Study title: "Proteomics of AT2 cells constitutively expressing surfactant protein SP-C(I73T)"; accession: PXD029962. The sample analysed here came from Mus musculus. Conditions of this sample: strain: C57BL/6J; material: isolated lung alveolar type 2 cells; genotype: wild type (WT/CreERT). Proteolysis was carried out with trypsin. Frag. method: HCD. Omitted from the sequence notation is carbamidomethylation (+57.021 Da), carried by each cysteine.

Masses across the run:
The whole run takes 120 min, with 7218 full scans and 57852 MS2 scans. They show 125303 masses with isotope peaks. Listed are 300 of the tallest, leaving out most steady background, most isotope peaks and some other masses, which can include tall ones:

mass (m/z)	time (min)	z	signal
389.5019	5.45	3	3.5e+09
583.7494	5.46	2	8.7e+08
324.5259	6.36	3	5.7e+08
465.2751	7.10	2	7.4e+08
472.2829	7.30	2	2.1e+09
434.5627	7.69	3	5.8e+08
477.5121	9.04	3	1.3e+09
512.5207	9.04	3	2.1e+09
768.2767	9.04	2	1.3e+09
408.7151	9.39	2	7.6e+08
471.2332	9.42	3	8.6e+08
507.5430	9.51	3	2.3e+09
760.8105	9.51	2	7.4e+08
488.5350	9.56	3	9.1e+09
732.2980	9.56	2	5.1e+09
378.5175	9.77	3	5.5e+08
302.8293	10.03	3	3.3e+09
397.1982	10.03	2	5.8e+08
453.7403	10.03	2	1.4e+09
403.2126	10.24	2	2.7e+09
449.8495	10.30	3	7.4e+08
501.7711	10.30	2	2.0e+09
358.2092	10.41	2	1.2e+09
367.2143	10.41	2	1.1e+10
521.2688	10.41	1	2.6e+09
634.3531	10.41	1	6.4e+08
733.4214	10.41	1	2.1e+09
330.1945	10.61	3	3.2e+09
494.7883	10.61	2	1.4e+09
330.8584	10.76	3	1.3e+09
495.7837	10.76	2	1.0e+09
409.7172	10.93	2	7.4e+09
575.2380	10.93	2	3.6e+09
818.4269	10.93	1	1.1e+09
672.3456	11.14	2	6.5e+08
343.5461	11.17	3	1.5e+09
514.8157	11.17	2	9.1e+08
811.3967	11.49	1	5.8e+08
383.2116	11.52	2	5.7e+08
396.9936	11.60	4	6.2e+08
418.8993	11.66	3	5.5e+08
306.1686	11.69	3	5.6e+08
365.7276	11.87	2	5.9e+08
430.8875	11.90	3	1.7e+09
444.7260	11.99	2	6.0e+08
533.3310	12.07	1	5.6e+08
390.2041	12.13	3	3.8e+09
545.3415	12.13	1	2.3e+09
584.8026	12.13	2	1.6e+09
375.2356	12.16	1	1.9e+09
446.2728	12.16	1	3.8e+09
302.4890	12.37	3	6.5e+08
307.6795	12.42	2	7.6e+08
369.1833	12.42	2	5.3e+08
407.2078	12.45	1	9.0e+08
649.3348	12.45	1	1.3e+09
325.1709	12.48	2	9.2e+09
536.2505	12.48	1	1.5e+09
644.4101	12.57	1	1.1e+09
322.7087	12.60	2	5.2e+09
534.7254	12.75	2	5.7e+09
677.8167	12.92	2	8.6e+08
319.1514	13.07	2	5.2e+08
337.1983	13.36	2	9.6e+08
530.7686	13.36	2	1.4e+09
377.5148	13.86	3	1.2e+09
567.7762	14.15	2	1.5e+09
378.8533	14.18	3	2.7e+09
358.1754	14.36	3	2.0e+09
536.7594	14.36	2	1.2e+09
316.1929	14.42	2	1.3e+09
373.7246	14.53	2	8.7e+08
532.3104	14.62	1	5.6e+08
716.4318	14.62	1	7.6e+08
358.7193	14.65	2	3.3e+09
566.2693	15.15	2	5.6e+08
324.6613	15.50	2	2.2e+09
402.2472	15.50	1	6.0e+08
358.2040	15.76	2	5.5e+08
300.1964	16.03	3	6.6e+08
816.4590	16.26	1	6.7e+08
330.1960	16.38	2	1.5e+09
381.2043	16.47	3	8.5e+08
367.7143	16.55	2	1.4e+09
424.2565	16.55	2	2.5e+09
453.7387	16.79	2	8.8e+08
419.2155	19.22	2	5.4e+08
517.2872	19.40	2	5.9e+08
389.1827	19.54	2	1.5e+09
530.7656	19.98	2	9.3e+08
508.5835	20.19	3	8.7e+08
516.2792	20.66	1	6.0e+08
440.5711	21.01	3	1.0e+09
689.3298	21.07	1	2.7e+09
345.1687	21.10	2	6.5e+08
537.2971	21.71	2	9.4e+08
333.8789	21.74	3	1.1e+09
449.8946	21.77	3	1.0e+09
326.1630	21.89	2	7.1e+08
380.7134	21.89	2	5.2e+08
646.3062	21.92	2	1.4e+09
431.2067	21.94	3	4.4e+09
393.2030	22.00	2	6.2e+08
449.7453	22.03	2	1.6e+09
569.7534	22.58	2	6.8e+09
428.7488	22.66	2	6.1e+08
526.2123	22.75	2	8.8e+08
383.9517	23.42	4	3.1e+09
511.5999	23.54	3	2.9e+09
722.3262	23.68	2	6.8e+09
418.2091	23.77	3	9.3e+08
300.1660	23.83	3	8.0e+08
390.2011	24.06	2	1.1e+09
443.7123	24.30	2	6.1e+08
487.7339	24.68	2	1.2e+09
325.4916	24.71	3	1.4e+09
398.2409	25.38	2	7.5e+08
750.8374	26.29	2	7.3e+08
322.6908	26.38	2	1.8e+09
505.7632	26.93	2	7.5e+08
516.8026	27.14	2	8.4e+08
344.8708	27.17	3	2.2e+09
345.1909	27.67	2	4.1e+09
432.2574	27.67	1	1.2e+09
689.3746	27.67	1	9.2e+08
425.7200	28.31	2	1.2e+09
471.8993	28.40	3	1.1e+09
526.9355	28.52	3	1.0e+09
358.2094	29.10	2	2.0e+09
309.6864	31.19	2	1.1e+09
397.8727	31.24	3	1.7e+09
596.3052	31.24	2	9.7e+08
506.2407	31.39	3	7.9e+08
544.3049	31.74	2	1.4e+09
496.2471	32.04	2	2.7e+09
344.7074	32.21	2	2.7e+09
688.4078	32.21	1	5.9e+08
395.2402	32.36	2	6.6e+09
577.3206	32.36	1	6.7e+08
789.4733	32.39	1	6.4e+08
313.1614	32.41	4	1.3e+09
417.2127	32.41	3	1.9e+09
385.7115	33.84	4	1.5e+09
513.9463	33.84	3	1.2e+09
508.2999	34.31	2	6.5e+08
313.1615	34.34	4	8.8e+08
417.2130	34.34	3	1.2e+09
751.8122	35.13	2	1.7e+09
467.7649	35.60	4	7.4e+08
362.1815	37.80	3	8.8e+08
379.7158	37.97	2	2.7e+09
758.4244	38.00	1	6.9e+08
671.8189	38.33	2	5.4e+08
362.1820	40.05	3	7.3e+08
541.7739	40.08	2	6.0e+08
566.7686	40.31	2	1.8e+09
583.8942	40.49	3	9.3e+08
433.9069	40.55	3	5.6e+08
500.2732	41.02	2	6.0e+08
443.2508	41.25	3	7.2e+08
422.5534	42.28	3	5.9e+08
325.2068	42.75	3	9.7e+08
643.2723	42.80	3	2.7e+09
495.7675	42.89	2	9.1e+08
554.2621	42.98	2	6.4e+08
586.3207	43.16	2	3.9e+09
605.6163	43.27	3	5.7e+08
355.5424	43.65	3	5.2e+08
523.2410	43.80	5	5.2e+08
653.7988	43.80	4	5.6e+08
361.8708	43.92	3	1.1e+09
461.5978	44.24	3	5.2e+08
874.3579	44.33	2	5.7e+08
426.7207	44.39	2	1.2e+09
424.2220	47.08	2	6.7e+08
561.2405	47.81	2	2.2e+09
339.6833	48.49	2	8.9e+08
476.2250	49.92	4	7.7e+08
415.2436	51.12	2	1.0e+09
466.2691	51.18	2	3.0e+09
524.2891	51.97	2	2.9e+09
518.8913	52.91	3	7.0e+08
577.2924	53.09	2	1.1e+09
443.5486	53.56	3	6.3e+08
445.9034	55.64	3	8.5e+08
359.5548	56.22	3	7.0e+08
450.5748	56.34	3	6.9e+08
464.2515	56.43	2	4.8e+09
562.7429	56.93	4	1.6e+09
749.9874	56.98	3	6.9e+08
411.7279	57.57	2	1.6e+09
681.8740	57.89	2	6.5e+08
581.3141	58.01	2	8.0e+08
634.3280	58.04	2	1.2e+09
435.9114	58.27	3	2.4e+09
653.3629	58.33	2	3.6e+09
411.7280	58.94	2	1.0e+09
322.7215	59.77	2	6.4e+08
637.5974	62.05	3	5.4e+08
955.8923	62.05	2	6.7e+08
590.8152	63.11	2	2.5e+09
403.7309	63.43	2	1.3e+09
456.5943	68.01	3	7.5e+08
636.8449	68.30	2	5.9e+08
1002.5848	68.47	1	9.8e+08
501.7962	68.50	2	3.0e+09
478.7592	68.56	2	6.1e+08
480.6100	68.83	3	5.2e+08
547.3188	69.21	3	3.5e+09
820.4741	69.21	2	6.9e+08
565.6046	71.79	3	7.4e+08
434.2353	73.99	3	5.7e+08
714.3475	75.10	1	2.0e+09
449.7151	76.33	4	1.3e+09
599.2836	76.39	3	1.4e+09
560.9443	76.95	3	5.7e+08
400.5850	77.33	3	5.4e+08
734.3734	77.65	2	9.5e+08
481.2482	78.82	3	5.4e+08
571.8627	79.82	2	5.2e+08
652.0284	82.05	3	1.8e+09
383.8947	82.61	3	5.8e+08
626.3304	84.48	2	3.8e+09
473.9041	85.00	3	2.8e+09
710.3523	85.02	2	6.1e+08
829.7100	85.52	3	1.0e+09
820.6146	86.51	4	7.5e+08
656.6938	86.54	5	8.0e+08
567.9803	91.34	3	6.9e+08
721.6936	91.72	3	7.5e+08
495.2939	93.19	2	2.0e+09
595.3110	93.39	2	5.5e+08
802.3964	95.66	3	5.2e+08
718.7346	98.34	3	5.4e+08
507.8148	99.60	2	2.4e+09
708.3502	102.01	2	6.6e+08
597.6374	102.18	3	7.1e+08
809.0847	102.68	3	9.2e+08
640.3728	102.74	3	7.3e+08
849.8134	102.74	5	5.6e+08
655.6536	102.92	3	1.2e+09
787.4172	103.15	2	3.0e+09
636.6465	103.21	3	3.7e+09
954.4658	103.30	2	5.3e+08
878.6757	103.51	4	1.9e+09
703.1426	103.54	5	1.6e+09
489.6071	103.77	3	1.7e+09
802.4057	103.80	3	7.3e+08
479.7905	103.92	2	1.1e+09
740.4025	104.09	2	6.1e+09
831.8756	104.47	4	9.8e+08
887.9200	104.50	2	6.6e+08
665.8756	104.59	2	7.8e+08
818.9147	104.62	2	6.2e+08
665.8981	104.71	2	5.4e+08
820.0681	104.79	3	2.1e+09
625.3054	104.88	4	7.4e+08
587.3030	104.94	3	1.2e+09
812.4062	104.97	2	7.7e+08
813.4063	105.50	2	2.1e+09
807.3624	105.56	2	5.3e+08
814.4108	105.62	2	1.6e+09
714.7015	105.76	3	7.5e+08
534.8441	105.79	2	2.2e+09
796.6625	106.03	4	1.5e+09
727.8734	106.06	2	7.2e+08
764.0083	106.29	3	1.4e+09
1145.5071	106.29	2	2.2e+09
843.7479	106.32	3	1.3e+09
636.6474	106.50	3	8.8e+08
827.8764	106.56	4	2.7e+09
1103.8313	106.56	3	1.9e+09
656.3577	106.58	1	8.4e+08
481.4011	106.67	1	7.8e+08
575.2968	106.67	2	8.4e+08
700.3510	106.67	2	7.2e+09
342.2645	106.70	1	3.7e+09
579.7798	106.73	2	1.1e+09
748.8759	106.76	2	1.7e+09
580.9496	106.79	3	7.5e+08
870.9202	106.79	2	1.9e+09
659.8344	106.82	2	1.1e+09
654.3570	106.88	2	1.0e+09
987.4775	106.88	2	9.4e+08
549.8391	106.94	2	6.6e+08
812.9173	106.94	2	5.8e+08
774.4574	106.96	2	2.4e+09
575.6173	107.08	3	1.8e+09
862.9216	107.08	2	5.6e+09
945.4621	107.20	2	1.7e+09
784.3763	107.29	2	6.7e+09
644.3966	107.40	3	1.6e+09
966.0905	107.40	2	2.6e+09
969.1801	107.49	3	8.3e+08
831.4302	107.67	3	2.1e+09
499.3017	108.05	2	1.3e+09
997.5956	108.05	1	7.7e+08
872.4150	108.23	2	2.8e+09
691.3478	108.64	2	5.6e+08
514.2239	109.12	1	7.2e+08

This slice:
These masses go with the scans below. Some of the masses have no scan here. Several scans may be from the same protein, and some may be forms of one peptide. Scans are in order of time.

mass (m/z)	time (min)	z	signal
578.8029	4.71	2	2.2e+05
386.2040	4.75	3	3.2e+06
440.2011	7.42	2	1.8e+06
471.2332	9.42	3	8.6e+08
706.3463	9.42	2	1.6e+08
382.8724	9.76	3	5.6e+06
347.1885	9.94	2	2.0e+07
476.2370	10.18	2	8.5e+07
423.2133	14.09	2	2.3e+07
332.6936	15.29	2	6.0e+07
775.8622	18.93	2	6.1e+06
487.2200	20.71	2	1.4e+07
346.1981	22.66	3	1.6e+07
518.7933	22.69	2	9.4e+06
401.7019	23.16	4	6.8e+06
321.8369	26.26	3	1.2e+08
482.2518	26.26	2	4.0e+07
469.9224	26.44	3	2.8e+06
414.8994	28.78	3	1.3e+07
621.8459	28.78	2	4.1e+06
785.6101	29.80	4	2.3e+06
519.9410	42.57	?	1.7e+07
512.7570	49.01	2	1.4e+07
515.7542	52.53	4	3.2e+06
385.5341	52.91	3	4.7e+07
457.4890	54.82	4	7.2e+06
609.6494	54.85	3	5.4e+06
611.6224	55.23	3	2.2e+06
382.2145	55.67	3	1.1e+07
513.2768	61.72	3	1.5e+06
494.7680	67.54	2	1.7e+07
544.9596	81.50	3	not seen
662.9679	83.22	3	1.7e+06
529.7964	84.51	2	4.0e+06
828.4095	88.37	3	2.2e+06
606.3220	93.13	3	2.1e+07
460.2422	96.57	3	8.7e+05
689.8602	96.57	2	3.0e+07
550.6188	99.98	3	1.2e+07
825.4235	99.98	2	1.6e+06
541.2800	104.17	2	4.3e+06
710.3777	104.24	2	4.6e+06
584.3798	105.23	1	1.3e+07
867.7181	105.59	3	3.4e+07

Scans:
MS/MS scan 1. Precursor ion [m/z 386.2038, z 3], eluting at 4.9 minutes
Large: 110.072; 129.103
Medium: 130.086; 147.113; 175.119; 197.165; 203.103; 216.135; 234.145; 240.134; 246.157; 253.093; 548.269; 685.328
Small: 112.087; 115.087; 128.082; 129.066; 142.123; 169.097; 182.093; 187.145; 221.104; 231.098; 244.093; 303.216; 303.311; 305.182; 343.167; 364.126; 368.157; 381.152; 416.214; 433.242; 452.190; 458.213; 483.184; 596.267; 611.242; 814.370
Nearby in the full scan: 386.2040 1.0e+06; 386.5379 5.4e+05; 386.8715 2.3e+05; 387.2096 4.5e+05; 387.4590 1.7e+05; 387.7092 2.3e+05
Ions assigned: 147.11 is y1+ +K; 234.15 is y2+ +S; 305.18 is y3+ +A; 433.24 is y4+ +Q; 548.27 is y5+ +D; 685.33 is y6+ +H; 343.17 is y6++; 814.37 is y7+ +E; 458.21 is y8++ +T; 129.10 is y1-H2O+; 130.09 is y1-NH3+; 216.14 is y2-H2O+; 416.21 is y4-NH3+; 203.10 is internal TE-CO; 231.10 is internal TE; 244.09 is internal DQ; 253.09 is internal HD; 368.16 is internal TEH; 381.15 is internal HDQ; 452.19 is internal HDQA; 483.18 is internal TEHD; 110.07 is Imm-H
Rank 1: KLTEHDQASK [0.99]
From: Nuclear mitotic apparatus protein 1 (Numa1, E9Q7G0)

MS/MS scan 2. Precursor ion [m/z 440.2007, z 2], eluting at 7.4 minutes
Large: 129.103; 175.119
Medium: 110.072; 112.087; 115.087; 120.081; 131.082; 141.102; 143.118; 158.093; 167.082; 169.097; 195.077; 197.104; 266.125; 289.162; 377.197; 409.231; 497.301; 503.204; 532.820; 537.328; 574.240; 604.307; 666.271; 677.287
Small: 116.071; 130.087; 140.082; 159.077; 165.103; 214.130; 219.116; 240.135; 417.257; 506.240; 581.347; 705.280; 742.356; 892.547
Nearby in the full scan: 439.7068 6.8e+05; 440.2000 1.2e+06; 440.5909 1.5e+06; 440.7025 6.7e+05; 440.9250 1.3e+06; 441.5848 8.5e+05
Ions assigned: 175.12 is y1+ +R; 377.20 is y3+ +AM; 506.24 is y4+ +E; 666.27 is y5+ +C; 214.13 is b2+ +GR; 503.20 is b4+ +CE; 574.24 is b5+ +A; 705.28 is b6+ +M; 158.09 is y1-NH3+; 197.10 is b2-NH3+; 677.29 is a6+; 112.09 is Imm-R-NH3
Rank 1: GRCEAMR [0.99]
From: Glutathione S-transferase P 1 (Gstp1, P19157) (or a close relative)

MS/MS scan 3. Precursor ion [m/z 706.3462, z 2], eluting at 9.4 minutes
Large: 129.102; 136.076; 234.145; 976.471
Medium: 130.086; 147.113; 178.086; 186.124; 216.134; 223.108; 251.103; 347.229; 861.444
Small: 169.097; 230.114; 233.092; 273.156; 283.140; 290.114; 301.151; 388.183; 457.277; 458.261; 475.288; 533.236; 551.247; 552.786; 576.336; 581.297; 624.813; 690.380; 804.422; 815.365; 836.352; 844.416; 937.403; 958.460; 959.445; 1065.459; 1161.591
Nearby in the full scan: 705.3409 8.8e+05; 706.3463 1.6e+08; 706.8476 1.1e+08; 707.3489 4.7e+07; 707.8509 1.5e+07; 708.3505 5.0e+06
Ions assigned: 147.11 is y1+ +K; 234.15 is y2+ +S; 347.23 is y3+ +L; 475.29 is y4+ +Q; 576.34 is y5+ +T; 690.38 is y6+ +N; 804.42 is y7+ +N; 861.44 is y8+ +G; 976.47 is y9+ +D; 552.79 is y10++ +K; 1161.59 is y11+ +G; 581.30 is y11++; 624.81 is y12++ +S; 251.10 is b2+ +YS; 551.25 is b5+ +GKD; 836.35 is b8+ +GNN; 937.40 is b9+ +T; 1065.46 is b10+ +Q; 533.24 is b10++; 129.10 is y1-H2O+; 130.09 is y1-NH3+; 216.13 is y2-H2O+; 457.28 is y4-H2O+; 458.26 is y4-NH3+; 844.42 is y8-NH3+; 958.46 is y9-H2O+; 959.45 is y9-NH3+; 233.09 is b2-H2O+; 290.11 is b3-H2O+; 223.11 is a2+; 186.12 is internal GK; 230.11 is internal TQ; 273.16 is internal SGK; 301.15 is internal GKD; 388.18 is internal SGKD; 136.08 is Imm-Y
Rank 1: YSGKDGNNTQLSK [0.99]
From: Protein S100-A11 (S100a11, P50543)

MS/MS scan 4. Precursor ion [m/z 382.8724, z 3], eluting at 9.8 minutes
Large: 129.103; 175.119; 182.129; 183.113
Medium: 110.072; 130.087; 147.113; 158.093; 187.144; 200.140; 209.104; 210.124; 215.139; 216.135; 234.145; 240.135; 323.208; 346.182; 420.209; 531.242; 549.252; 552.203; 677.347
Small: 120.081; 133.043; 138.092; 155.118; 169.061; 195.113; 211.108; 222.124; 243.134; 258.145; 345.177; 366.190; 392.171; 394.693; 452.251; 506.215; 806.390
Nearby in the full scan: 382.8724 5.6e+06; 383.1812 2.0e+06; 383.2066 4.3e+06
Ions assigned: 147.11 is y1+ +K; 234.15 is y2+ +S; 420.21 is y4+ +GE; 549.25 is y5+ +E; 677.35 is y6+ +K; 806.39 is y7+ +E; 129.10 is y1-H2O+; 130.09 is y1-NH3+; 216.14 is y2-H2O+; 345.18 is y3-H2O+; 531.24 is y5-H2O+; 394.69 is y7-H2O++; 210.12 is b2-H2O+; 211.11 is b2-NH3+; 323.21 is b3-H2O+; 452.25 is b4-H2O+; 200.14 is a2+
Rank 1: QVLEKEGESK [0.99]
From: Nuclear mitotic apparatus protein 1 (Numa1, E9Q7G0)

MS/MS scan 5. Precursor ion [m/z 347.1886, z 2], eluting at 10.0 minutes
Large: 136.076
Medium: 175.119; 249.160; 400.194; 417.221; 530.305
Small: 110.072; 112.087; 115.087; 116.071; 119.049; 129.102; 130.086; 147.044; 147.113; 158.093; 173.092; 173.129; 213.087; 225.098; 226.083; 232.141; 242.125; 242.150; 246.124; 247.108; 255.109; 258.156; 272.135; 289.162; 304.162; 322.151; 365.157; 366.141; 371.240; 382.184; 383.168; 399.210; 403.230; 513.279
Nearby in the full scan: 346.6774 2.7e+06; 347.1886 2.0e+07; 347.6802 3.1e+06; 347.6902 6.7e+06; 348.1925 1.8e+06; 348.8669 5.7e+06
Ions assigned: none
Rank 1: no peptide assigned

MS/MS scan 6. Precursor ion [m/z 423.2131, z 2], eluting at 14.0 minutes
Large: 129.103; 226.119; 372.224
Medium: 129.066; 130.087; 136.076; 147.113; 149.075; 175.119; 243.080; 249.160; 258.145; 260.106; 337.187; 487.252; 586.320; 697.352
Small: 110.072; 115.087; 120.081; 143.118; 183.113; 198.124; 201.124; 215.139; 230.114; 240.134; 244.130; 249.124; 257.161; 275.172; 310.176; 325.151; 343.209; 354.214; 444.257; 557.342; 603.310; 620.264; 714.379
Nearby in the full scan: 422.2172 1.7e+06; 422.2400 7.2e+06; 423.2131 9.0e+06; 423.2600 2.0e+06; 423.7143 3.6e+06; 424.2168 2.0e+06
Ions assigned: 147.11 is y1+ +K; 275.17 is y2+ +Q; 372.22 is y3+ +P; 487.25 is y4+ +D; 244.13 is y4++; 586.32 is y5+ +V; 714.38 is y6+ +Q; 260.11 is b2+ +MQ; 129.10 is y1-H2O+; 130.09 is y1-NH3+; 257.16 is y2-H2O+; 258.15 is y2-NH3+; 354.21 is y3-H2O+; 697.35 is y6-NH3+; 243.08 is b2-NH3+; 198.12 is internal PQ-CO; 226.12 is internal PQ
Rank 1: MQVDPQK [0.99]
From: Solute carrier family 25 member 3 (Slc25a3, Q8VEM8)

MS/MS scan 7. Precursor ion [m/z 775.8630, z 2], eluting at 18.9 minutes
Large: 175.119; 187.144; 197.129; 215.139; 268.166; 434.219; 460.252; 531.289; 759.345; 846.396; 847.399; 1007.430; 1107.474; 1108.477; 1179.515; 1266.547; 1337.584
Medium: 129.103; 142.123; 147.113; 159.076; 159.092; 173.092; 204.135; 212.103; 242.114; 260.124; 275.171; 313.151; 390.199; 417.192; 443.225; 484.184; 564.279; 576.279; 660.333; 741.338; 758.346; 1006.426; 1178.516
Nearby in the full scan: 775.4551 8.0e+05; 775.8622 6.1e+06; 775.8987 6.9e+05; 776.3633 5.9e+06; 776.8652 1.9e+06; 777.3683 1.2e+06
Ions assigned: 460.25 is y4+; 531.29 is y5+ +A; 660.33 is y6+ +E; 846.40 is y8+ +GE; 1006.43 is y9+ +C; 1107.47 is y10+ +T; 1178.52 is y11+ +A; 215.14 is b2+ +IT; 443.23 is y4-NH3+; 197.13 is b2-H2O+; 268.17 is b3-H2O+; 187.14 is a2+; 242.11 is internal TAS-H2O; 260.12 is internal TAS
Rank 1: ITASATCGEEAPTRS [0.99]
From: Laminin subunit alpha-5 (Lama5, Q61001)

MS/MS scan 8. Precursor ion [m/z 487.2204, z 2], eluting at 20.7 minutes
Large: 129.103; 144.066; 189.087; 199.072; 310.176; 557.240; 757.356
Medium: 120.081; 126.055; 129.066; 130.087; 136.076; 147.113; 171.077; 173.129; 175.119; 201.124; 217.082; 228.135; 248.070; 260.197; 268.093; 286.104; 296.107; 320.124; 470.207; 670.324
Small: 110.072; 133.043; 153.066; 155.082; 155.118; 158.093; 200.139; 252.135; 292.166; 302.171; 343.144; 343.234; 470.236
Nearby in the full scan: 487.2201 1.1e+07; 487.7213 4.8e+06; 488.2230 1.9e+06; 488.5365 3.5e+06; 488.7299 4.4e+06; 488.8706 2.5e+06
Ions assigned: 147.11 is y1+ +K; 310.18 is y2+ +Y; 470.21 is y3+ +C; 557.24 is y4+ +S; 670.32 is y5+ +I; 757.36 is y6+ +S; 217.08 is b2+ +DT; 129.10 is y1-H2O+; 130.09 is y1-NH3+; 292.17 is y2-H2O+; 199.07 is b2-H2O+; 286.10 is b3-H2O+; 189.09 is a2+; 173.13 is internal SI-CO; 201.12 is internal SI; 248.07 is internal SC; 302.17 is internal TSI; 133.04 is Imm-C(cam); 136.08 is Imm-Y
Rank 1: DTSISCYK [0.99]
From: Fermitin family homolog 2 (Fermt2, Q8CIB5)

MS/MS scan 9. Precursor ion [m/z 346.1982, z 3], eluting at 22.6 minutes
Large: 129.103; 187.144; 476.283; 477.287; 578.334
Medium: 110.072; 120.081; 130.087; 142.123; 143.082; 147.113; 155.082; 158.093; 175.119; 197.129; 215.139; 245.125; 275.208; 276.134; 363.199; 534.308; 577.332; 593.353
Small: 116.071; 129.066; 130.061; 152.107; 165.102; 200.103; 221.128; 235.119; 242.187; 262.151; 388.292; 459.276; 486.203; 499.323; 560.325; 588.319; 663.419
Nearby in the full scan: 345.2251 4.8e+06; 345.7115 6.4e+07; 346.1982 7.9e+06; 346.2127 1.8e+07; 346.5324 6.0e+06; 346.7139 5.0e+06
Ions assigned: 147.11 is y1+ +K; 275.21 is y2+ +K; 388.29 is y3+ +L; 663.42 is y5+ +FQ; 129.07 is b2+ +GA; 129.10 is y1-H2O+; 130.09 is y1-NH3+; 499.32 is y4-NH3+; 120.08 is Imm-F
Rank 1: GASGTFQLKK [0.85]; else KLFSELGSR [0.10]
The fragments do not clearly separate these candidates.
From: Heterochromatin protein 1-binding protein 3 (Hp1bp3, Q3TEA8)

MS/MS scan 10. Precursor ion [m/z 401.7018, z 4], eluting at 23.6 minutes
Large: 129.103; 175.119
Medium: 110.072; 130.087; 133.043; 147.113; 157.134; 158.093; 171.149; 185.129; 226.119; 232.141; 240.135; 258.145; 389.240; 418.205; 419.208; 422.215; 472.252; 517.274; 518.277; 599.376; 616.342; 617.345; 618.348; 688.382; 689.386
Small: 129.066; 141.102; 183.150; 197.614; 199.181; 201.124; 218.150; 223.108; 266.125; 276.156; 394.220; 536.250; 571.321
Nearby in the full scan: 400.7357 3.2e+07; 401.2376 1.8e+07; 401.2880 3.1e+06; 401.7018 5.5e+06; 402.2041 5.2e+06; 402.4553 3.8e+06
Ions assigned: 147.11 is y1+ +K; 536.25 is y5+; 266.13 is b2+ +HQ; 422.22 is b4+ +GV; 129.10 is y1-H2O+; 130.09 is y1-NH3+; 258.15 is y2-NH3+; 472.25 is y5-CH4SO+; 571.32 is y6-CH4SO+; 394.22 is a4+; 110.07 is Imm-H
Rank 1: HQGVM[Oxidation]VGIMVGM[Oxidation]GQK [0.45]; else HQGVMVGIM[Oxidation]VGM[Oxidation]GQK [0.40]
The site of the modification is ambiguous.
From: Gamma actin-like protein (Actg1, Q9QZ83)

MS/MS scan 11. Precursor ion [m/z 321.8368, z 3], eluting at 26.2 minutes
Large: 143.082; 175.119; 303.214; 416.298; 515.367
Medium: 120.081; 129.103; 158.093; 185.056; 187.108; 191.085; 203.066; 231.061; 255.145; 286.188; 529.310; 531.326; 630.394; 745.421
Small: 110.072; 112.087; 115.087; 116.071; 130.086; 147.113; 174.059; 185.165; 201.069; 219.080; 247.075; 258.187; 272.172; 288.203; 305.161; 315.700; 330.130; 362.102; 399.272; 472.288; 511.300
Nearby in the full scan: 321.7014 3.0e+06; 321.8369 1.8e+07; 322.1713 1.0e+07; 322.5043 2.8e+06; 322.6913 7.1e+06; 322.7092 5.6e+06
Ions assigned: 175.12 is y1+ +R; 303.21 is y2+ +K; 416.30 is y3+ +I; 515.37 is y4+ +V; 258.19 is y4++; 630.39 is y5+ +D; 315.70 is y5++; 745.42 is y6+ +D; 219.08 is b2+ +SM; 158.09 is y1-NH3+; 286.19 is y2-NH3+; 399.27 is y3-NH3+; 201.07 is b2-H2O+; 191.09 is a2+; 203.07 is internal DD-CO; 231.06 is internal DD; 247.08 is internal MD; 330.13 is internal DDV; 362.10 is internal MDD; 112.09 is Imm-R-NH3
Rank 1: SMDDVIKR [0.99]
From: Aldehyde dehydrogenase, cytosolic 1 (Aldh1a7, O35945)

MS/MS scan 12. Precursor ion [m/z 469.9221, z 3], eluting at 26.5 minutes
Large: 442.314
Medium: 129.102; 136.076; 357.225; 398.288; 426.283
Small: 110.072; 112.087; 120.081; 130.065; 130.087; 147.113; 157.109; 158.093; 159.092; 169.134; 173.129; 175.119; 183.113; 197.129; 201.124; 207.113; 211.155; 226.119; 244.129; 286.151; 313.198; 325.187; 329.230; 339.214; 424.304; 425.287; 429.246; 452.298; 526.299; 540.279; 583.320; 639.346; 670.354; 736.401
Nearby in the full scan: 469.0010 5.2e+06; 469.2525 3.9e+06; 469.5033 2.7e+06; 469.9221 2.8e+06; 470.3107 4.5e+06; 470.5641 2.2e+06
Ions assigned: 147.11 is y1+ +K; 129.10 is y1-H2O+; 130.09 is y1-NH3+; 120.08 is Imm-F
Rank 1: VKVSFDKDVNEK [0.60]
From: Signal transducer and activator of transcription (Stat1, A0A087WSP5), if the peptide is right

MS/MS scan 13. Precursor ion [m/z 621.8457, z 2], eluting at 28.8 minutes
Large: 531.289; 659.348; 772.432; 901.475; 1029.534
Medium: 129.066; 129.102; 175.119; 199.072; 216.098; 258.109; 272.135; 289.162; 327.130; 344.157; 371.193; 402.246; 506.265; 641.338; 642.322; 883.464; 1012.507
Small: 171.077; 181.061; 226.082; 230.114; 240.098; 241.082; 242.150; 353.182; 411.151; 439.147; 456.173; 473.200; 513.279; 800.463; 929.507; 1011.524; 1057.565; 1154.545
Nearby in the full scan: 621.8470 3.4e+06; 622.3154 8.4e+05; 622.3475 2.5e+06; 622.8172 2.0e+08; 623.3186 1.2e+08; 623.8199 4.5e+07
Ions assigned: 175.12 is y1+ +R; 800.46 is y7+; 929.51 is y8+ +E; 1057.57 is y9+ +Q; 642.32 is b6+
Rank 1: GKQEAQLLAER [0.90]
From: Nuclear mitotic apparatus protein 1 (Numa1, E9Q7G0)

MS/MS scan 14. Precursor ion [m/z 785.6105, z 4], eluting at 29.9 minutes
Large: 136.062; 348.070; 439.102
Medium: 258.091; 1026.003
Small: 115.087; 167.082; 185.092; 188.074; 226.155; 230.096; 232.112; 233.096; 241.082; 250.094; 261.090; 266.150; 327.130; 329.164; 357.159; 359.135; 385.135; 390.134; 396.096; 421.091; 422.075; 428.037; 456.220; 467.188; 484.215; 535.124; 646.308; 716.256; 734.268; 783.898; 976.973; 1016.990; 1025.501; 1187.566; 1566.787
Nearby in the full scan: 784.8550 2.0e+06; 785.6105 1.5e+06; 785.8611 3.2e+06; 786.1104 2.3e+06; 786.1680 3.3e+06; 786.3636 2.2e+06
Ions assigned: 1187.57 is y10+; 1566.79 is y14+; 783.90 is y14++; 976.97 is y19++; 1025.50 is y20++ +P; 261.09 is b2+ +ME; 390.13 is b3+ +E; 734.27 is b7+; 1016.99 is y20-NH3++; 716.26 is b7-H2O+; 233.10 is a2+; 1026.00 is y20++ iso1
Rank 1: MEEESGAPCVPSGNGAPGPKGEERPTQNEK [0.60]
From: Heterogeneous nuclear ribonucleoprotein M (Hnrnpm, Q9D0E1), if the peptide is right

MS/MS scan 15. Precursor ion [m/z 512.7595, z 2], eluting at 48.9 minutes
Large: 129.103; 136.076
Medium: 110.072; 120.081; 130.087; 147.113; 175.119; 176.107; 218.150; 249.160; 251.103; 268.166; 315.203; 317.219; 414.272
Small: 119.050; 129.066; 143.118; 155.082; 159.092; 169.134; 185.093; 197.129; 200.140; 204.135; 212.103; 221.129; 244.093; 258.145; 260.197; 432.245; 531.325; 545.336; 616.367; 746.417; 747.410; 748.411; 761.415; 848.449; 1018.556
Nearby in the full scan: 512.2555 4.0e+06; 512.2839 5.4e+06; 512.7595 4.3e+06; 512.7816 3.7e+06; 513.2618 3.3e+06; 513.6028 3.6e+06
Ions assigned: 147.11 is y1+ +K; 218.15 is y2+ +A; 315.20 is y3+ +P; 414.27 is y4+ +V; 129.07 is b2+ +AG; 244.09 is b3+ +D; 129.10 is y1-H2O+; 130.09 is y1-NH3+; 200.14 is y2-H2O+; 169.13 is internal VP-CO; 197.13 is internal VP; 268.17 is internal VPA; 120.08 is Imm-F; 136.08 is Imm-Y
Rank 1: AGDYGFVPAK [0.99]
From: Uncharacterized protein C6orf132 homolog (Q91Z58)

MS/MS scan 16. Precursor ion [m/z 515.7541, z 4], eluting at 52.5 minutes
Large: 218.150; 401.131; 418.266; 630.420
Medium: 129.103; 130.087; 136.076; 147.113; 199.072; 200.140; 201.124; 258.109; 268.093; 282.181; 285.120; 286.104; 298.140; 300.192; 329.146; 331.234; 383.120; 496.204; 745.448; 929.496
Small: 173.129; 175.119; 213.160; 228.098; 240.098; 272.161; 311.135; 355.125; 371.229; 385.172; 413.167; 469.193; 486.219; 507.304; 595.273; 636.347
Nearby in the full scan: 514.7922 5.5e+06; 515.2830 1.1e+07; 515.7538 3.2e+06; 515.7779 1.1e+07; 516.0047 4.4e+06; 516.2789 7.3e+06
Ions assigned: 175.12 is y1+ +R; 507.30 is y4+ +FGK; 636.35 is y5+ +E; 136.08 is Imm-Y
Rank 1: ARLPNGDTYEGSYEFGKR [0.60]; else DSGLDSEPAVDEGKQEALAK with an M+1 precursor [0.10]
The fragments do not clearly separate these candidates.
From: Radial spoke head 1 homolog (Rsph1, Q8VIG3), if the peptide is right

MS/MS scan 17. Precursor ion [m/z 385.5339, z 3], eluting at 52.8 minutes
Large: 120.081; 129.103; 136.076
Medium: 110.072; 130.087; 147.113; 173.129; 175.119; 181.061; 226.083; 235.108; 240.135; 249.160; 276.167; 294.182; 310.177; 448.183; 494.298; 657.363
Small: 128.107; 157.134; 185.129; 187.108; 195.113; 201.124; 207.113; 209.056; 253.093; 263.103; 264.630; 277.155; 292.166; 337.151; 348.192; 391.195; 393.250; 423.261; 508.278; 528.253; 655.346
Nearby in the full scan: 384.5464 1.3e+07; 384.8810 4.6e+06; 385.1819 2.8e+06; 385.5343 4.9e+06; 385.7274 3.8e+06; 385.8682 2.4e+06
Ions assigned: 147.11 is y1+ +K; 294.18 is y2+ +F; 393.25 is y3+ +V; 508.28 is y4+ +D; 655.35 is y5+ +F; 129.10 is y1-H2O+; 130.09 is y1-NH3+; 277.16 is y2-NH3+; 226.08 is b2-H2O+; 391.20 is internal KFD; 120.08 is Imm-F
Rank 1: ENQKFDVFK [0.99]
From: Cystatin-B (Cstb, Q62426)

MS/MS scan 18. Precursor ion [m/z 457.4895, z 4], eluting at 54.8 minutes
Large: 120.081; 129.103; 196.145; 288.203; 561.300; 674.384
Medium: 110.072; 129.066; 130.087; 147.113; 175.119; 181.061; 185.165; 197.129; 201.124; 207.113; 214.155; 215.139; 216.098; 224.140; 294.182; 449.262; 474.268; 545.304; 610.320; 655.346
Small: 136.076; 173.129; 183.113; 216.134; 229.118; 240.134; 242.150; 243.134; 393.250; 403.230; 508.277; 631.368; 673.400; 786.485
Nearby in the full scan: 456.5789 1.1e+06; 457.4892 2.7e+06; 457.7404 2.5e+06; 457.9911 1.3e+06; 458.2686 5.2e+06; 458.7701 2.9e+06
Compared with scan 17, the neutral mass is about 672.35 Da heavier. Recurring here: that scan's y1+, y2+, y3+, y4+ and y5+.
Ions assigned: 147.11 is y1+ +K; 294.18 is y2+ +F; 393.25 is y3+ +V; 197.13 is y3++; 508.28 is y4+ +D; 655.35 is y5+ +F; 216.10 is b2+ +SQ; 129.10 is y1-H2O+; 130.09 is y1-NH3+; 120.08 is Imm-F
Rank 1: SQLESKENQKFDVFK [0.90]
From: Cystatin-B (Cstb, Q62426)

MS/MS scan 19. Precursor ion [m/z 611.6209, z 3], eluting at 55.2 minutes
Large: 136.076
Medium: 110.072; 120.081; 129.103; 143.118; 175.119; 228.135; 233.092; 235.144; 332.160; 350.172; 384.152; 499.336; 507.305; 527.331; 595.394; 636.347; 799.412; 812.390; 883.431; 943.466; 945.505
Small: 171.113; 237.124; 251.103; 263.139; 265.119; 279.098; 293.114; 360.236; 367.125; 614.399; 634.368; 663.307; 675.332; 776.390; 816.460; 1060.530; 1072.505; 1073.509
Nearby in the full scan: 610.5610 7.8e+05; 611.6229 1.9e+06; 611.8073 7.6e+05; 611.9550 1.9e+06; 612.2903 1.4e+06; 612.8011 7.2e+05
Ions assigned: 175.12 is y1+ +R; 360.24 is y3+ +GK; 507.31 is y4+ +F; 636.35 is y5+ +E; 799.41 is y6+ +Y; 943.47 is y8+ +GS; 1072.51 is y9+ +E; 233.09 is internal SY-H2O; 237.12 is internal TY-CO; 251.10 is internal SY; 265.12 is internal TY; 293.11 is internal YE; 384.15 is internal PNGD; 120.08 is Imm-F; 136.08 is Imm-Y; 1073.51 is y9+ iso1
Rank 1: LPNGDTYEGSYEFGKR [0.90]
From: Radial spoke head 1 homolog (Rsph1, Q8VIG3)

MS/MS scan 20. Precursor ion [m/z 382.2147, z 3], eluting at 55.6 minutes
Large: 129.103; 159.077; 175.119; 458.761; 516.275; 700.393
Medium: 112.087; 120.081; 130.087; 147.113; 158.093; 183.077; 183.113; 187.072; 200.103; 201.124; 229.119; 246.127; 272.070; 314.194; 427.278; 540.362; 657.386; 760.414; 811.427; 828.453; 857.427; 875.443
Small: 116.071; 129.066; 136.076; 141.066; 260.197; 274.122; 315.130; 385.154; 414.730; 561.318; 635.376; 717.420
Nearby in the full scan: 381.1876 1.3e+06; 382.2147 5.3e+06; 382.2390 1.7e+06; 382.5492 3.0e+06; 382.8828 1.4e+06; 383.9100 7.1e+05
Ions assigned: 175.12 is y1+ +R; 717.42 is y5+; 458.76 is y7++ +AQ; 516.28 is y8++ +D; 229.12 is b2+ +LD; 158.09 is y1-NH3+; 314.19 is y2-NH3+; 427.28 is y3-NH3+; 540.36 is y4-NH3+; 700.39 is y5-NH3+; 828.45 is y6-NH3+; 414.73 is y6-NH3++; 201.12 is a2+; 159.08 is internal DA-CO; 187.07 is internal DA; 200.10 is internal AQ; 246.13 is internal CL-CO; 274.12 is internal CL; 315.13 is internal DAQ; 112.09 is Imm-R-NH3
Rank 1: LDAQCLLRR [0.99]
From: Mitochondria-eating protein (Spata18, Q0P557)

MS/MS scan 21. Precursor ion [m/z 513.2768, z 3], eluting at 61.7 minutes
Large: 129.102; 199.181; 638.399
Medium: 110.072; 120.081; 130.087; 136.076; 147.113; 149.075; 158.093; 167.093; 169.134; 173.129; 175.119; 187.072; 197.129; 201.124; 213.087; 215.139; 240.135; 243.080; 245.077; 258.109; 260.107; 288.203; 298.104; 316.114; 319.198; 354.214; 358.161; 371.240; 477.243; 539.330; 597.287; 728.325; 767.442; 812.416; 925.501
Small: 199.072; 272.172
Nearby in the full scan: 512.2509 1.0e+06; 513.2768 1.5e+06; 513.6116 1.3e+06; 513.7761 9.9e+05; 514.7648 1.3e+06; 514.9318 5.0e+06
Ions assigned: 147.11 is y1+ +K; 319.20 is y3+ +AT; 597.29 is y5+ +YD; 812.42 is y7+ +SK; 925.50 is y8+ +L; 129.10 is y1-H2O+; 130.09 is y1-NH3+; 199.18 is a2+; 258.11 is internal DAA; 298.10 is internal EDA-H2O; 316.11 is internal EDA; 358.16 is internal LED; 136.08 is Imm-Y
Rank 1: LLEDAALSKYDATK [0.90]
From: SWI/SNF-related matrix-associated actin-dependent regulator of chromatin subfamily D member 1 (Smarcd1, Q61466)

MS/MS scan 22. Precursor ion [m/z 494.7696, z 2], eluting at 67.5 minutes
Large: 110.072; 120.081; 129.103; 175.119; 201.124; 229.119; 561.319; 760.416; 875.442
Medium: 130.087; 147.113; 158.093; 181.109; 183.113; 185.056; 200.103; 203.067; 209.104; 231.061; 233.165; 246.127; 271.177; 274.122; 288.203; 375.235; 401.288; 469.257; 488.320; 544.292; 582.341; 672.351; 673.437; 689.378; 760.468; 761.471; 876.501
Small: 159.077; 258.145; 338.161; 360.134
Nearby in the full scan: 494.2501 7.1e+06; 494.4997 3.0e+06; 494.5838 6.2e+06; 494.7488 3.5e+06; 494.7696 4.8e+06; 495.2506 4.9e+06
Against scan 20, the neutral mass is about 156.10 Da lighter. The peaks in common include that scan's b2+ and y1+. Shifted by that mass: scan 20's y5+ to 561.32 (y4+ here).
Ions assigned: 175.12 is y1+ +R; 288.20 is y2+ +L; 401.29 is y3+ +L; 561.32 is y4+ +C; 689.38 is y5+ +Q; 760.42 is y6+ +A; 875.44 is y7+ +D; 229.12 is b2+ +LD; 158.09 is y1-NH3+; 271.18 is y2-NH3+; 544.29 is y4-NH3+; 672.35 is y5-NH3+; 201.12 is a2+; 200.10 is internal AQ; 246.13 is internal CL-CO; 274.12 is internal CL; 360.13 is internal AQC
Rank 1: LDAQCLLR [0.99]
From: Mitochondria-eating protein (Spata18, Q0P557)
Likely also present: LFDDDDSGKISLR/3 at m/z 494.25, with 375.24 is y3+; 488.32 is y4+; 673.44 is y6+; 760.47 is y7+

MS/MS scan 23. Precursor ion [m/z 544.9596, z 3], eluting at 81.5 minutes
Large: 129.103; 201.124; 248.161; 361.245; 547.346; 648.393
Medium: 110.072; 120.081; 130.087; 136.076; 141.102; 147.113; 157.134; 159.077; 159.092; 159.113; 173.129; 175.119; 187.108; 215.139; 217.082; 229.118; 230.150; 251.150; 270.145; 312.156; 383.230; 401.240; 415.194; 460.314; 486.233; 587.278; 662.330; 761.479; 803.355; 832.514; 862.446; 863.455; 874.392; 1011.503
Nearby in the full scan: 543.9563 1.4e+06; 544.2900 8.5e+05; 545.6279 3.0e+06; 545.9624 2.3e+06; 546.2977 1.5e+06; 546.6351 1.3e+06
Ions assigned: 147.11 is y1+ +K; 248.16 is y2+ +T; 201.12 is b2+ +VT; 401.24 is b4+ +VT; 129.10 is y1-H2O+; 130.09 is y1-NH3+; 230.15 is y2-H2O+; 383.23 is b4-H2O+; 173.13 is a2+; 110.07 is Imm-H; 120.08 is Imm-F
Rank 1: VTVTVFQKEESHTK [0.80]

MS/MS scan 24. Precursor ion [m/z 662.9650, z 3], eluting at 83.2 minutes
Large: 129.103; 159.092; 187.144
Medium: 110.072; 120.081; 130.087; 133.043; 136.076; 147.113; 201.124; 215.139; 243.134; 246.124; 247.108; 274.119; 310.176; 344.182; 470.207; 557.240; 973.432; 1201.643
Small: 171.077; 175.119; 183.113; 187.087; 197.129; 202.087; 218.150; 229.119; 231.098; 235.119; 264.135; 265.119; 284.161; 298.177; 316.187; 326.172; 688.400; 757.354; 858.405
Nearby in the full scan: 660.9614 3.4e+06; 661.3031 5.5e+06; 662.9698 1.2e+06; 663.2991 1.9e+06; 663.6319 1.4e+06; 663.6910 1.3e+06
Relative to scan 8, the neutral mass is about 1013.45 Da heavier. The peaks in common include that scan's y1+, y2+, y3+, y4+ and y6+.
Ions assigned: 147.11 is y1+ +K; 310.18 is y2+ +Y; 470.21 is y3+ +C; 557.24 is y4+ +S; 757.35 is y6+ +SI; 858.41 is y7+ +T; 973.43 is y8+ +D; 129.10 is y1-H2O+; 130.09 is y1-NH3+; 274.12 is b2-H2O+; 264.14 is a2+; 120.08 is Imm-F; 133.04 is Imm-C(cam); 136.08 is Imm-Y; 159.09 is Imm-W
Rank 1: QYWCTFKDTSISCYK [0.99]
From: Fermitin family homolog 2 (Fermt2, Q8CIB5)

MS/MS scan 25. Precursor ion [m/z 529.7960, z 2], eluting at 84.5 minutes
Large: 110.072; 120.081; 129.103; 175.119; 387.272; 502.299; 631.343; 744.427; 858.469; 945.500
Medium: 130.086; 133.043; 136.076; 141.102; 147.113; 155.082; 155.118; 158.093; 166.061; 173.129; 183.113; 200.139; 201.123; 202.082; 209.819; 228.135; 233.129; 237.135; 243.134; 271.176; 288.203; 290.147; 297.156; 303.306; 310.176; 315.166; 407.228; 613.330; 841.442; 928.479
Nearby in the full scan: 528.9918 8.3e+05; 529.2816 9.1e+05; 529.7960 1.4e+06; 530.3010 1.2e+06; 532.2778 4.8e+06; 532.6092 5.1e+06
Ions assigned: 175.12 is y1+ +R; 288.20 is y2+ +L; 387.27 is y3+ +V; 502.30 is y4+ +D; 631.34 is y5+ +E; 744.43 is y6+ +L; 858.47 is y7+ +N; 945.50 is y8+ +S; 201.12 is b2+ +LS; 315.17 is b3+ +N; 158.09 is y1-NH3+; 271.18 is y2-NH3+; 613.33 is y5-H2O+; 841.44 is y7-NH3+; 928.48 is y8-NH3+; 183.11 is b2-H2O+; 297.16 is b3-H2O+; 173.13 is a2+; 200.14 is internal NL-CO; 202.08 is internal SN; 228.14 is internal NL; 243.13 is internal LE
Rank 1: LSNLEDVLR [0.99]
From: SUN domain-containing protein 1 (Sun1, Q9D666)

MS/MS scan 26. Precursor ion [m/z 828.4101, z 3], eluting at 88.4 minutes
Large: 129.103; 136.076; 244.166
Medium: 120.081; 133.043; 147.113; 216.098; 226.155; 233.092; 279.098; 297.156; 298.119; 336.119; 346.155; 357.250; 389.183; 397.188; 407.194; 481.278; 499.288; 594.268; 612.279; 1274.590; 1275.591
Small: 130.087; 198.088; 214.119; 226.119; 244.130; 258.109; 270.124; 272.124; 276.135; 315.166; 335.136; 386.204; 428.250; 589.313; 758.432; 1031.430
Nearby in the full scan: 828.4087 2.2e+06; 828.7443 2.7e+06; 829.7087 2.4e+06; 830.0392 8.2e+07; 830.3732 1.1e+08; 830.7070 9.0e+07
Ions assigned: 147.11 is y1+ +K; 244.17 is y2+ +P; 589.31 is y5+ +CGK; 1274.59 is y11+; 298.12 is b2+ +[Gln->pyro-Glu]-QW; 397.19 is b3+ +V; 612.28 is b5+ +NT; 129.10 is y1-H2O+; 130.09 is y1-NH3+; 226.16 is y2-H2O+; 594.27 is b5-H2O+; 270.12 is a2+; 258.11 is internal AGE; 297.16 is internal VNT-H2O; 315.17 is internal VNT; 346.16 is internal CGK; 386.20 is internal NTVA; 428.25 is internal GEKL; 133.04 is Imm-C(cam); 1275.59 is y11+ iso1
Rank 1: [Gln->pyro-Glu]-QWVNTVAGEKLPECEAVCGKPK [0.90]
From: Haptoglobin (Hp, Q61646)

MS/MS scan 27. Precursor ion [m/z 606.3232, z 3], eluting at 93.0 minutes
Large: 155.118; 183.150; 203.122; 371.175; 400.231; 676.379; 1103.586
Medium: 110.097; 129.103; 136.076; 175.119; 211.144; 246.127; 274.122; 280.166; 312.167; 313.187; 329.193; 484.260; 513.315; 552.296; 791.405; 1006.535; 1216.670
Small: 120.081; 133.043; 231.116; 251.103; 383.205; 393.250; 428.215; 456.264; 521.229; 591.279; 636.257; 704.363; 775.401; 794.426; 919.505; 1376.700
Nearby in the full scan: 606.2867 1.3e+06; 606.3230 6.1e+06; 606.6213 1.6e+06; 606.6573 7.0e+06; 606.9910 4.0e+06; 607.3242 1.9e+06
Ions assigned: 175.12 is y1+ +R; 329.19 is y3+ +PG; 400.23 is y4+ +A; 513.32 is y5+ +I; 676.38 is y6+ +Y; 791.41 is y7+ +D; 919.51 is y8+ +K; 1006.54 is y9+ +S; 1103.59 is y10+ +P; 552.30 is y10++; 1216.67 is y11+ +L; 1376.70 is y12+ +C; 231.12 is b2+ +VM; 312.17 is y3-NH3+; 383.21 is y4-NH3+; 203.12 is a2+; 183.15 is internal PI-CO; 211.14 is internal PI; 246.13 is internal IC-CO; 274.12 is internal IC; 313.19 is internal PSK; 371.18 is internal PIC; 428.22 is internal PSKD; 484.26 is internal PICL; 591.28 is internal PSKDY; 704.36 is internal PSKDYI; 133.04 is Imm-C(cam); 136.08 is Imm-Y
Rank 1: VMPICLPSKDYIAPGR [0.99]
From: Haptoglobin (Hp, Q61646)

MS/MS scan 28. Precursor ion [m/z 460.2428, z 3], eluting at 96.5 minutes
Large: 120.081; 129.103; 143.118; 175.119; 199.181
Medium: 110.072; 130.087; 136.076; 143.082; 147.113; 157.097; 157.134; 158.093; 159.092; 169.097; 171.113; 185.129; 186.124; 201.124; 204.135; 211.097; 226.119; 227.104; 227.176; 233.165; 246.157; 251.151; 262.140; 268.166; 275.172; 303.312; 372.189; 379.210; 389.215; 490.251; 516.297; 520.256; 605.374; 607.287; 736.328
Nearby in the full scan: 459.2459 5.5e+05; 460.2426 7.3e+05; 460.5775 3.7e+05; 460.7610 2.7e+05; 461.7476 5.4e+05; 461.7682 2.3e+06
Ions assigned: 147.11 is y1+ +K; 204.14 is y2+ +G; 275.17 is y3+ +A; 389.22 is y4+ +N; 520.26 is y5+ +M; 607.29 is y6+ +S; 736.33 is y7+ +E; 227.18 is b2+ +LL; 129.10 is y1-H2O+; 130.09 is y1-NH3+; 186.12 is y2-H2O+; 372.19 is y4-NH3+; 199.18 is a2+
Rank 1: LLLATMESMNAGK [0.99]
From: Aldehyde dehydrogenase, cytosolic 1 (Aldh1a7, O35945)

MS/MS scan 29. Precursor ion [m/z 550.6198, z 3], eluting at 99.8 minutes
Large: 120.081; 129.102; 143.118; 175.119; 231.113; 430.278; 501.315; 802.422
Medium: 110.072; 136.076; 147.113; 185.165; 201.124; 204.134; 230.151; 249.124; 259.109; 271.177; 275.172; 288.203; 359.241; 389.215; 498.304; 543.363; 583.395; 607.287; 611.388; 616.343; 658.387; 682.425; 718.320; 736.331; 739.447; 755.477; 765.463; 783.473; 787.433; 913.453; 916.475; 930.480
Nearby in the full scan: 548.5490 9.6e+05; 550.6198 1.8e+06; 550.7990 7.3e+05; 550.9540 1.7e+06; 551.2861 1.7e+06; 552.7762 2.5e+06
Against scan 28, this peptide measures about 271.13 Da heavier. Recurring here: scan 28's y1+, y2+, y3+, y4+, y6+ and y7+. Moved by the same mass: that scan's b2+ to 498.30 (b4+ here).
Ions assigned: 147.11 is y1+ +K; 204.13 is y2+ +G; 275.17 is y3+ +A; 389.22 is y4+ +N; 607.29 is y6+ +SM; 736.33 is y7+ +E; 498.30 is b4+; 611.39 is b5+ +L; 682.43 is b6+ +A; 783.47 is b7+ +T; 129.10 is y1-H2O+; 718.32 is y7-H2O+; 765.46 is b7-H2O+; 583.40 is a5+; 755.48 is a7+
Rank 1: DRLLLATMESMNAGK [0.99]
From: Aldehyde dehydrogenase, cytosolic 1 (Aldh1a7, O35945)

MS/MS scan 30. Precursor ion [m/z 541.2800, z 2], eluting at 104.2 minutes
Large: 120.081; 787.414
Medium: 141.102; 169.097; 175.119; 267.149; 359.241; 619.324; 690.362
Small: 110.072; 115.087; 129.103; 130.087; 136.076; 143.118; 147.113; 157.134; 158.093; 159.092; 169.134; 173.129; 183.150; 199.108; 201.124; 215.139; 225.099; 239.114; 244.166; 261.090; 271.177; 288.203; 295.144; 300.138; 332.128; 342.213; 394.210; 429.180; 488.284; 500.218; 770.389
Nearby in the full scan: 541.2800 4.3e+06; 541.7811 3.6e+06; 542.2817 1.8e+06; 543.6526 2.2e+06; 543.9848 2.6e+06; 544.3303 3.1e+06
Ions assigned: 175.12 is y1+ +R; 288.20 is y2+ +L; 359.24 is y3+ +A; 488.28 is y4+ +E; 619.32 is y5+ +M; 690.36 is y6+ +A; 787.41 is y7+ +P; 394.21 is y7++; 295.14 is b2+ +FF; 158.09 is y1-NH3+; 271.18 is y2-NH3+; 342.21 is y3-NH3+; 770.39 is y7-NH3+; 267.15 is a2+; 141.10 is internal PA-CO; 169.10 is internal PA; 261.09 is internal ME; 300.14 is internal PAM; 332.13 is internal AME; 429.18 is internal PAME; 500.22 is internal PAMEA; 120.08 is Imm-F
Rank 1: FFPAMEALR [0.99]
From: Trans-1,2-dihydrobenzene-1,2-diol dehydrogenase (Dhdh, Q9DBB8)

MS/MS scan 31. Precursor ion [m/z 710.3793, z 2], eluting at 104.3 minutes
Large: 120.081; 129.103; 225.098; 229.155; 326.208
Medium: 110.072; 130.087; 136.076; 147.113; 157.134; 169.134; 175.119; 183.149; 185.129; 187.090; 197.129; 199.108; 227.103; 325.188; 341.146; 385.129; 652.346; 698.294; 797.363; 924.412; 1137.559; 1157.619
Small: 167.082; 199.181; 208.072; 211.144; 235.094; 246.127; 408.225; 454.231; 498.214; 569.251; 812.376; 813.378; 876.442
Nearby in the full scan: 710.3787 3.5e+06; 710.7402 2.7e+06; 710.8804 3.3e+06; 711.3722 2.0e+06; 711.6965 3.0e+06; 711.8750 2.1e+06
Ions assigned: 147.11 is y1+ +K; 408.23 is y4+ +GGF; 652.35 is y6+ +PF; 812.38 is y7+ +C; 185.13 is b2+ +LA; 129.10 is y1-H2O+; 130.09 is y1-NH3+; 157.13 is a2+; 325.19 is internal PVQ; 120.08 is Imm-F; 813.38 is y7+ iso1
Rank 1: LAVPVQCPFGGFK [0.90]
From: Aldehyde dehydrogenase, cytosolic 1 (Aldh1a7, O35945)

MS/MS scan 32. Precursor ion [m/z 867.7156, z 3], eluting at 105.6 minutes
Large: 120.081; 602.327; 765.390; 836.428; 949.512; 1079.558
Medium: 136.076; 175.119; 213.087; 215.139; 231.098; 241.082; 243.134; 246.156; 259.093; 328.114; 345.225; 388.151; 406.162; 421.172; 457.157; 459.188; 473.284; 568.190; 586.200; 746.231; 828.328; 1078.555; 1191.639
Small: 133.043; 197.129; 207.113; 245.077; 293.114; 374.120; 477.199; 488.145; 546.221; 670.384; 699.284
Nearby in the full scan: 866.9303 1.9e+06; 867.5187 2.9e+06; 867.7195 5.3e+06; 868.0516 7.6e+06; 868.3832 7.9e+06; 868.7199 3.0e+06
Ions assigned: 175.12 is y1+ +R; 246.16 is y2+ +A; 345.23 is y3+ +V; 473.28 is y4+ +Q; 602.33 is y5+ +E; 765.39 is y6+ +Y; 836.43 is y7+ +A; 949.51 is y8+ +L; 1078.56 is y9+ +E; 1191.64 is y10+ +I; 259.09 is b2+ +EE; 406.16 is b3+ +F; 477.20 is b4+ +A; 241.08 is b2-H2O+; 388.15 is b3-H2O+; 459.19 is b4-H2O+; 546.22 is b5-H2O+; 231.10 is a2+; 213.09 is internal PD; 215.14 is internal EI-CO; 243.13 is internal EI; 245.08 is internal DE; 293.11 is internal YE; 328.11 is internal PDD; 374.12 is internal DEE; 421.17 is internal YEQ; 457.16 is internal PDDE; 488.15 is internal CPDD; 586.20 is internal PDDEE; 699.28 is internal PDDEEI; 120.08 is Imm-F; 133.04 is Imm-C(cam); 136.08 is Imm-Y; 1079.56 is y9+ iso1
Rank 1: EEFASTCPDDEEIELAYEQVAR [0.99]
From: Chloride intracellular channel protein 1 (Clic1, Q9Z1Q5)

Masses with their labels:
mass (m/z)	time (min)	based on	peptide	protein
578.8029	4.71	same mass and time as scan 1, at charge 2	KLTEHDQASK	Numa1
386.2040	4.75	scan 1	KLTEHDQASK	Numa1
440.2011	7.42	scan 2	GRCEAMR	Gstp1 (or a close relative)
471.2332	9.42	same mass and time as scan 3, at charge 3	YSGKDGNNTQLSK	S100a11
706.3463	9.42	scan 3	YSGKDGNNTQLSK	S100a11
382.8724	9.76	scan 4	QVLEKEGESK	Numa1
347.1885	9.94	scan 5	unknown	-
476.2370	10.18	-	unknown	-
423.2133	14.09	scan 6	MQVDPQK	Slc25a3
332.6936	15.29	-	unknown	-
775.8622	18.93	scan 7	ITASATCGEEAPTRS	Lama5
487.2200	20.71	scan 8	DTSISCYK	Fermt2
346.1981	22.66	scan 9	GASGTFQLKK	Hp1bp3
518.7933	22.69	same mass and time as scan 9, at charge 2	GASGTFQLKK	Hp1bp3
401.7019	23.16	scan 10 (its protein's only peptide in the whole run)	HQGVM[Oxidation]VGIMVGM[Oxidation]GQK (site uncertain)	Actg1 (rests on one peptide)
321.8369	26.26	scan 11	SMDDVIKR	Aldh1a7
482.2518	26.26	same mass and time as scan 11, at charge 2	SMDDVIKR	Aldh1a7
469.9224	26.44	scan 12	VKVSFDKDVNEK (uncertain)	Stat1, if the peptide is right
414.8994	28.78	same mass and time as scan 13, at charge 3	GKQEAQLLAER	Numa1
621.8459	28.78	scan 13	GKQEAQLLAER	Numa1
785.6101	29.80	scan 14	MEEESGAPCVPSGNGAPGPKGEERPTQNEK (uncertain)	Hnrnpm, if the peptide is right
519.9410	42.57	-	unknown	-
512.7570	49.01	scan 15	AGDYGFVPAK	Uncharacterized protein C6orf132 homolog (Q91Z58)
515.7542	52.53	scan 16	ARLPNGDTYEGSYEFGKR (uncertain)	Rsph1, if the peptide is right
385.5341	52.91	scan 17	ENQKFDVFK	Cstb
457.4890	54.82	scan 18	SQLESKENQKFDVFK	Cstb
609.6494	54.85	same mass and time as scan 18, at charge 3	SQLESKENQKFDVFK	Cstb
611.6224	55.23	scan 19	LPNGDTYEGSYEFGKR	Rsph1
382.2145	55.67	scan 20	LDAQCLLRR	Spata18
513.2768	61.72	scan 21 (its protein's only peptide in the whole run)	LLEDAALSKYDATK	Smarcd1 (rests on one peptide)
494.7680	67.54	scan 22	LDAQCLLR	Spata18
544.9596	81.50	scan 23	VTVTVFQKEESHTK (uncertain)	-
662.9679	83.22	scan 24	QYWCTFKDTSISCYK	Fermt2
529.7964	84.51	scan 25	LSNLEDVLR	Sun1
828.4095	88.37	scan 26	[Gln->pyro-Glu]-QWVNTVAGEKLPECEAVCGKPK	Hp
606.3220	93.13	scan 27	VMPICLPSKDYIAPGR	Hp
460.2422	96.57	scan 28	LLLATMESMNAGK	Aldh1a7
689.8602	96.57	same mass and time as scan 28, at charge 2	LLLATMESMNAGK	Aldh1a7
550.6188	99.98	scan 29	DRLLLATMESMNAGK	Aldh1a7
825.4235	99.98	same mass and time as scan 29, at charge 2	DRLLLATMESMNAGK	Aldh1a7
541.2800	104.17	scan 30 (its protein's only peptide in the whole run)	FFPAMEALR	Dhdh (rests on one peptide)
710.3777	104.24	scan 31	LAVPVQCPFGGFK	Aldh1a7
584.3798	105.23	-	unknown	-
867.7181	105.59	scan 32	EEFASTCPDDEEIELAYEQVAR	Clic1

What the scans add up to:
- Scans 1, 4 and 13: 3 peptides of Nuclear mitotic apparatus protein 1 (Numa1, E9Q7G0). These scans cover residues 442-452, 1236-1245 and 1539-1548 of its 2094 residues.
- Scans 8 and 24: 2 peptides of Fermitin family homolog 2 (Fermt2, Q8CIB5). These scans cover residues 394-408 of its 680 residues.
- Scans 11, 28, 29 and 31: 4 peptides of Aldehyde dehydrogenase, cytosolic 1 (Aldh1a7, O35945). These scans cover residues 99-113, 413-420 and 458-470 of its 501 residues.
- Scans 17 and 18: 2 peptides of Cystatin-B (Cstb, Q62426). These scans cover residues 25-39 of its 98 residues.
- Scans 20 and 22: 2 peptides of Mitochondria-eating protein (Spata18, Q0P557). These scans cover residues 313-321 of its 537 residues.
- Scans 26 and 27: 2 peptides of Haptoglobin (Hp, Q61646). These scans cover residues 73-94 and 203-218 of its 347 residues.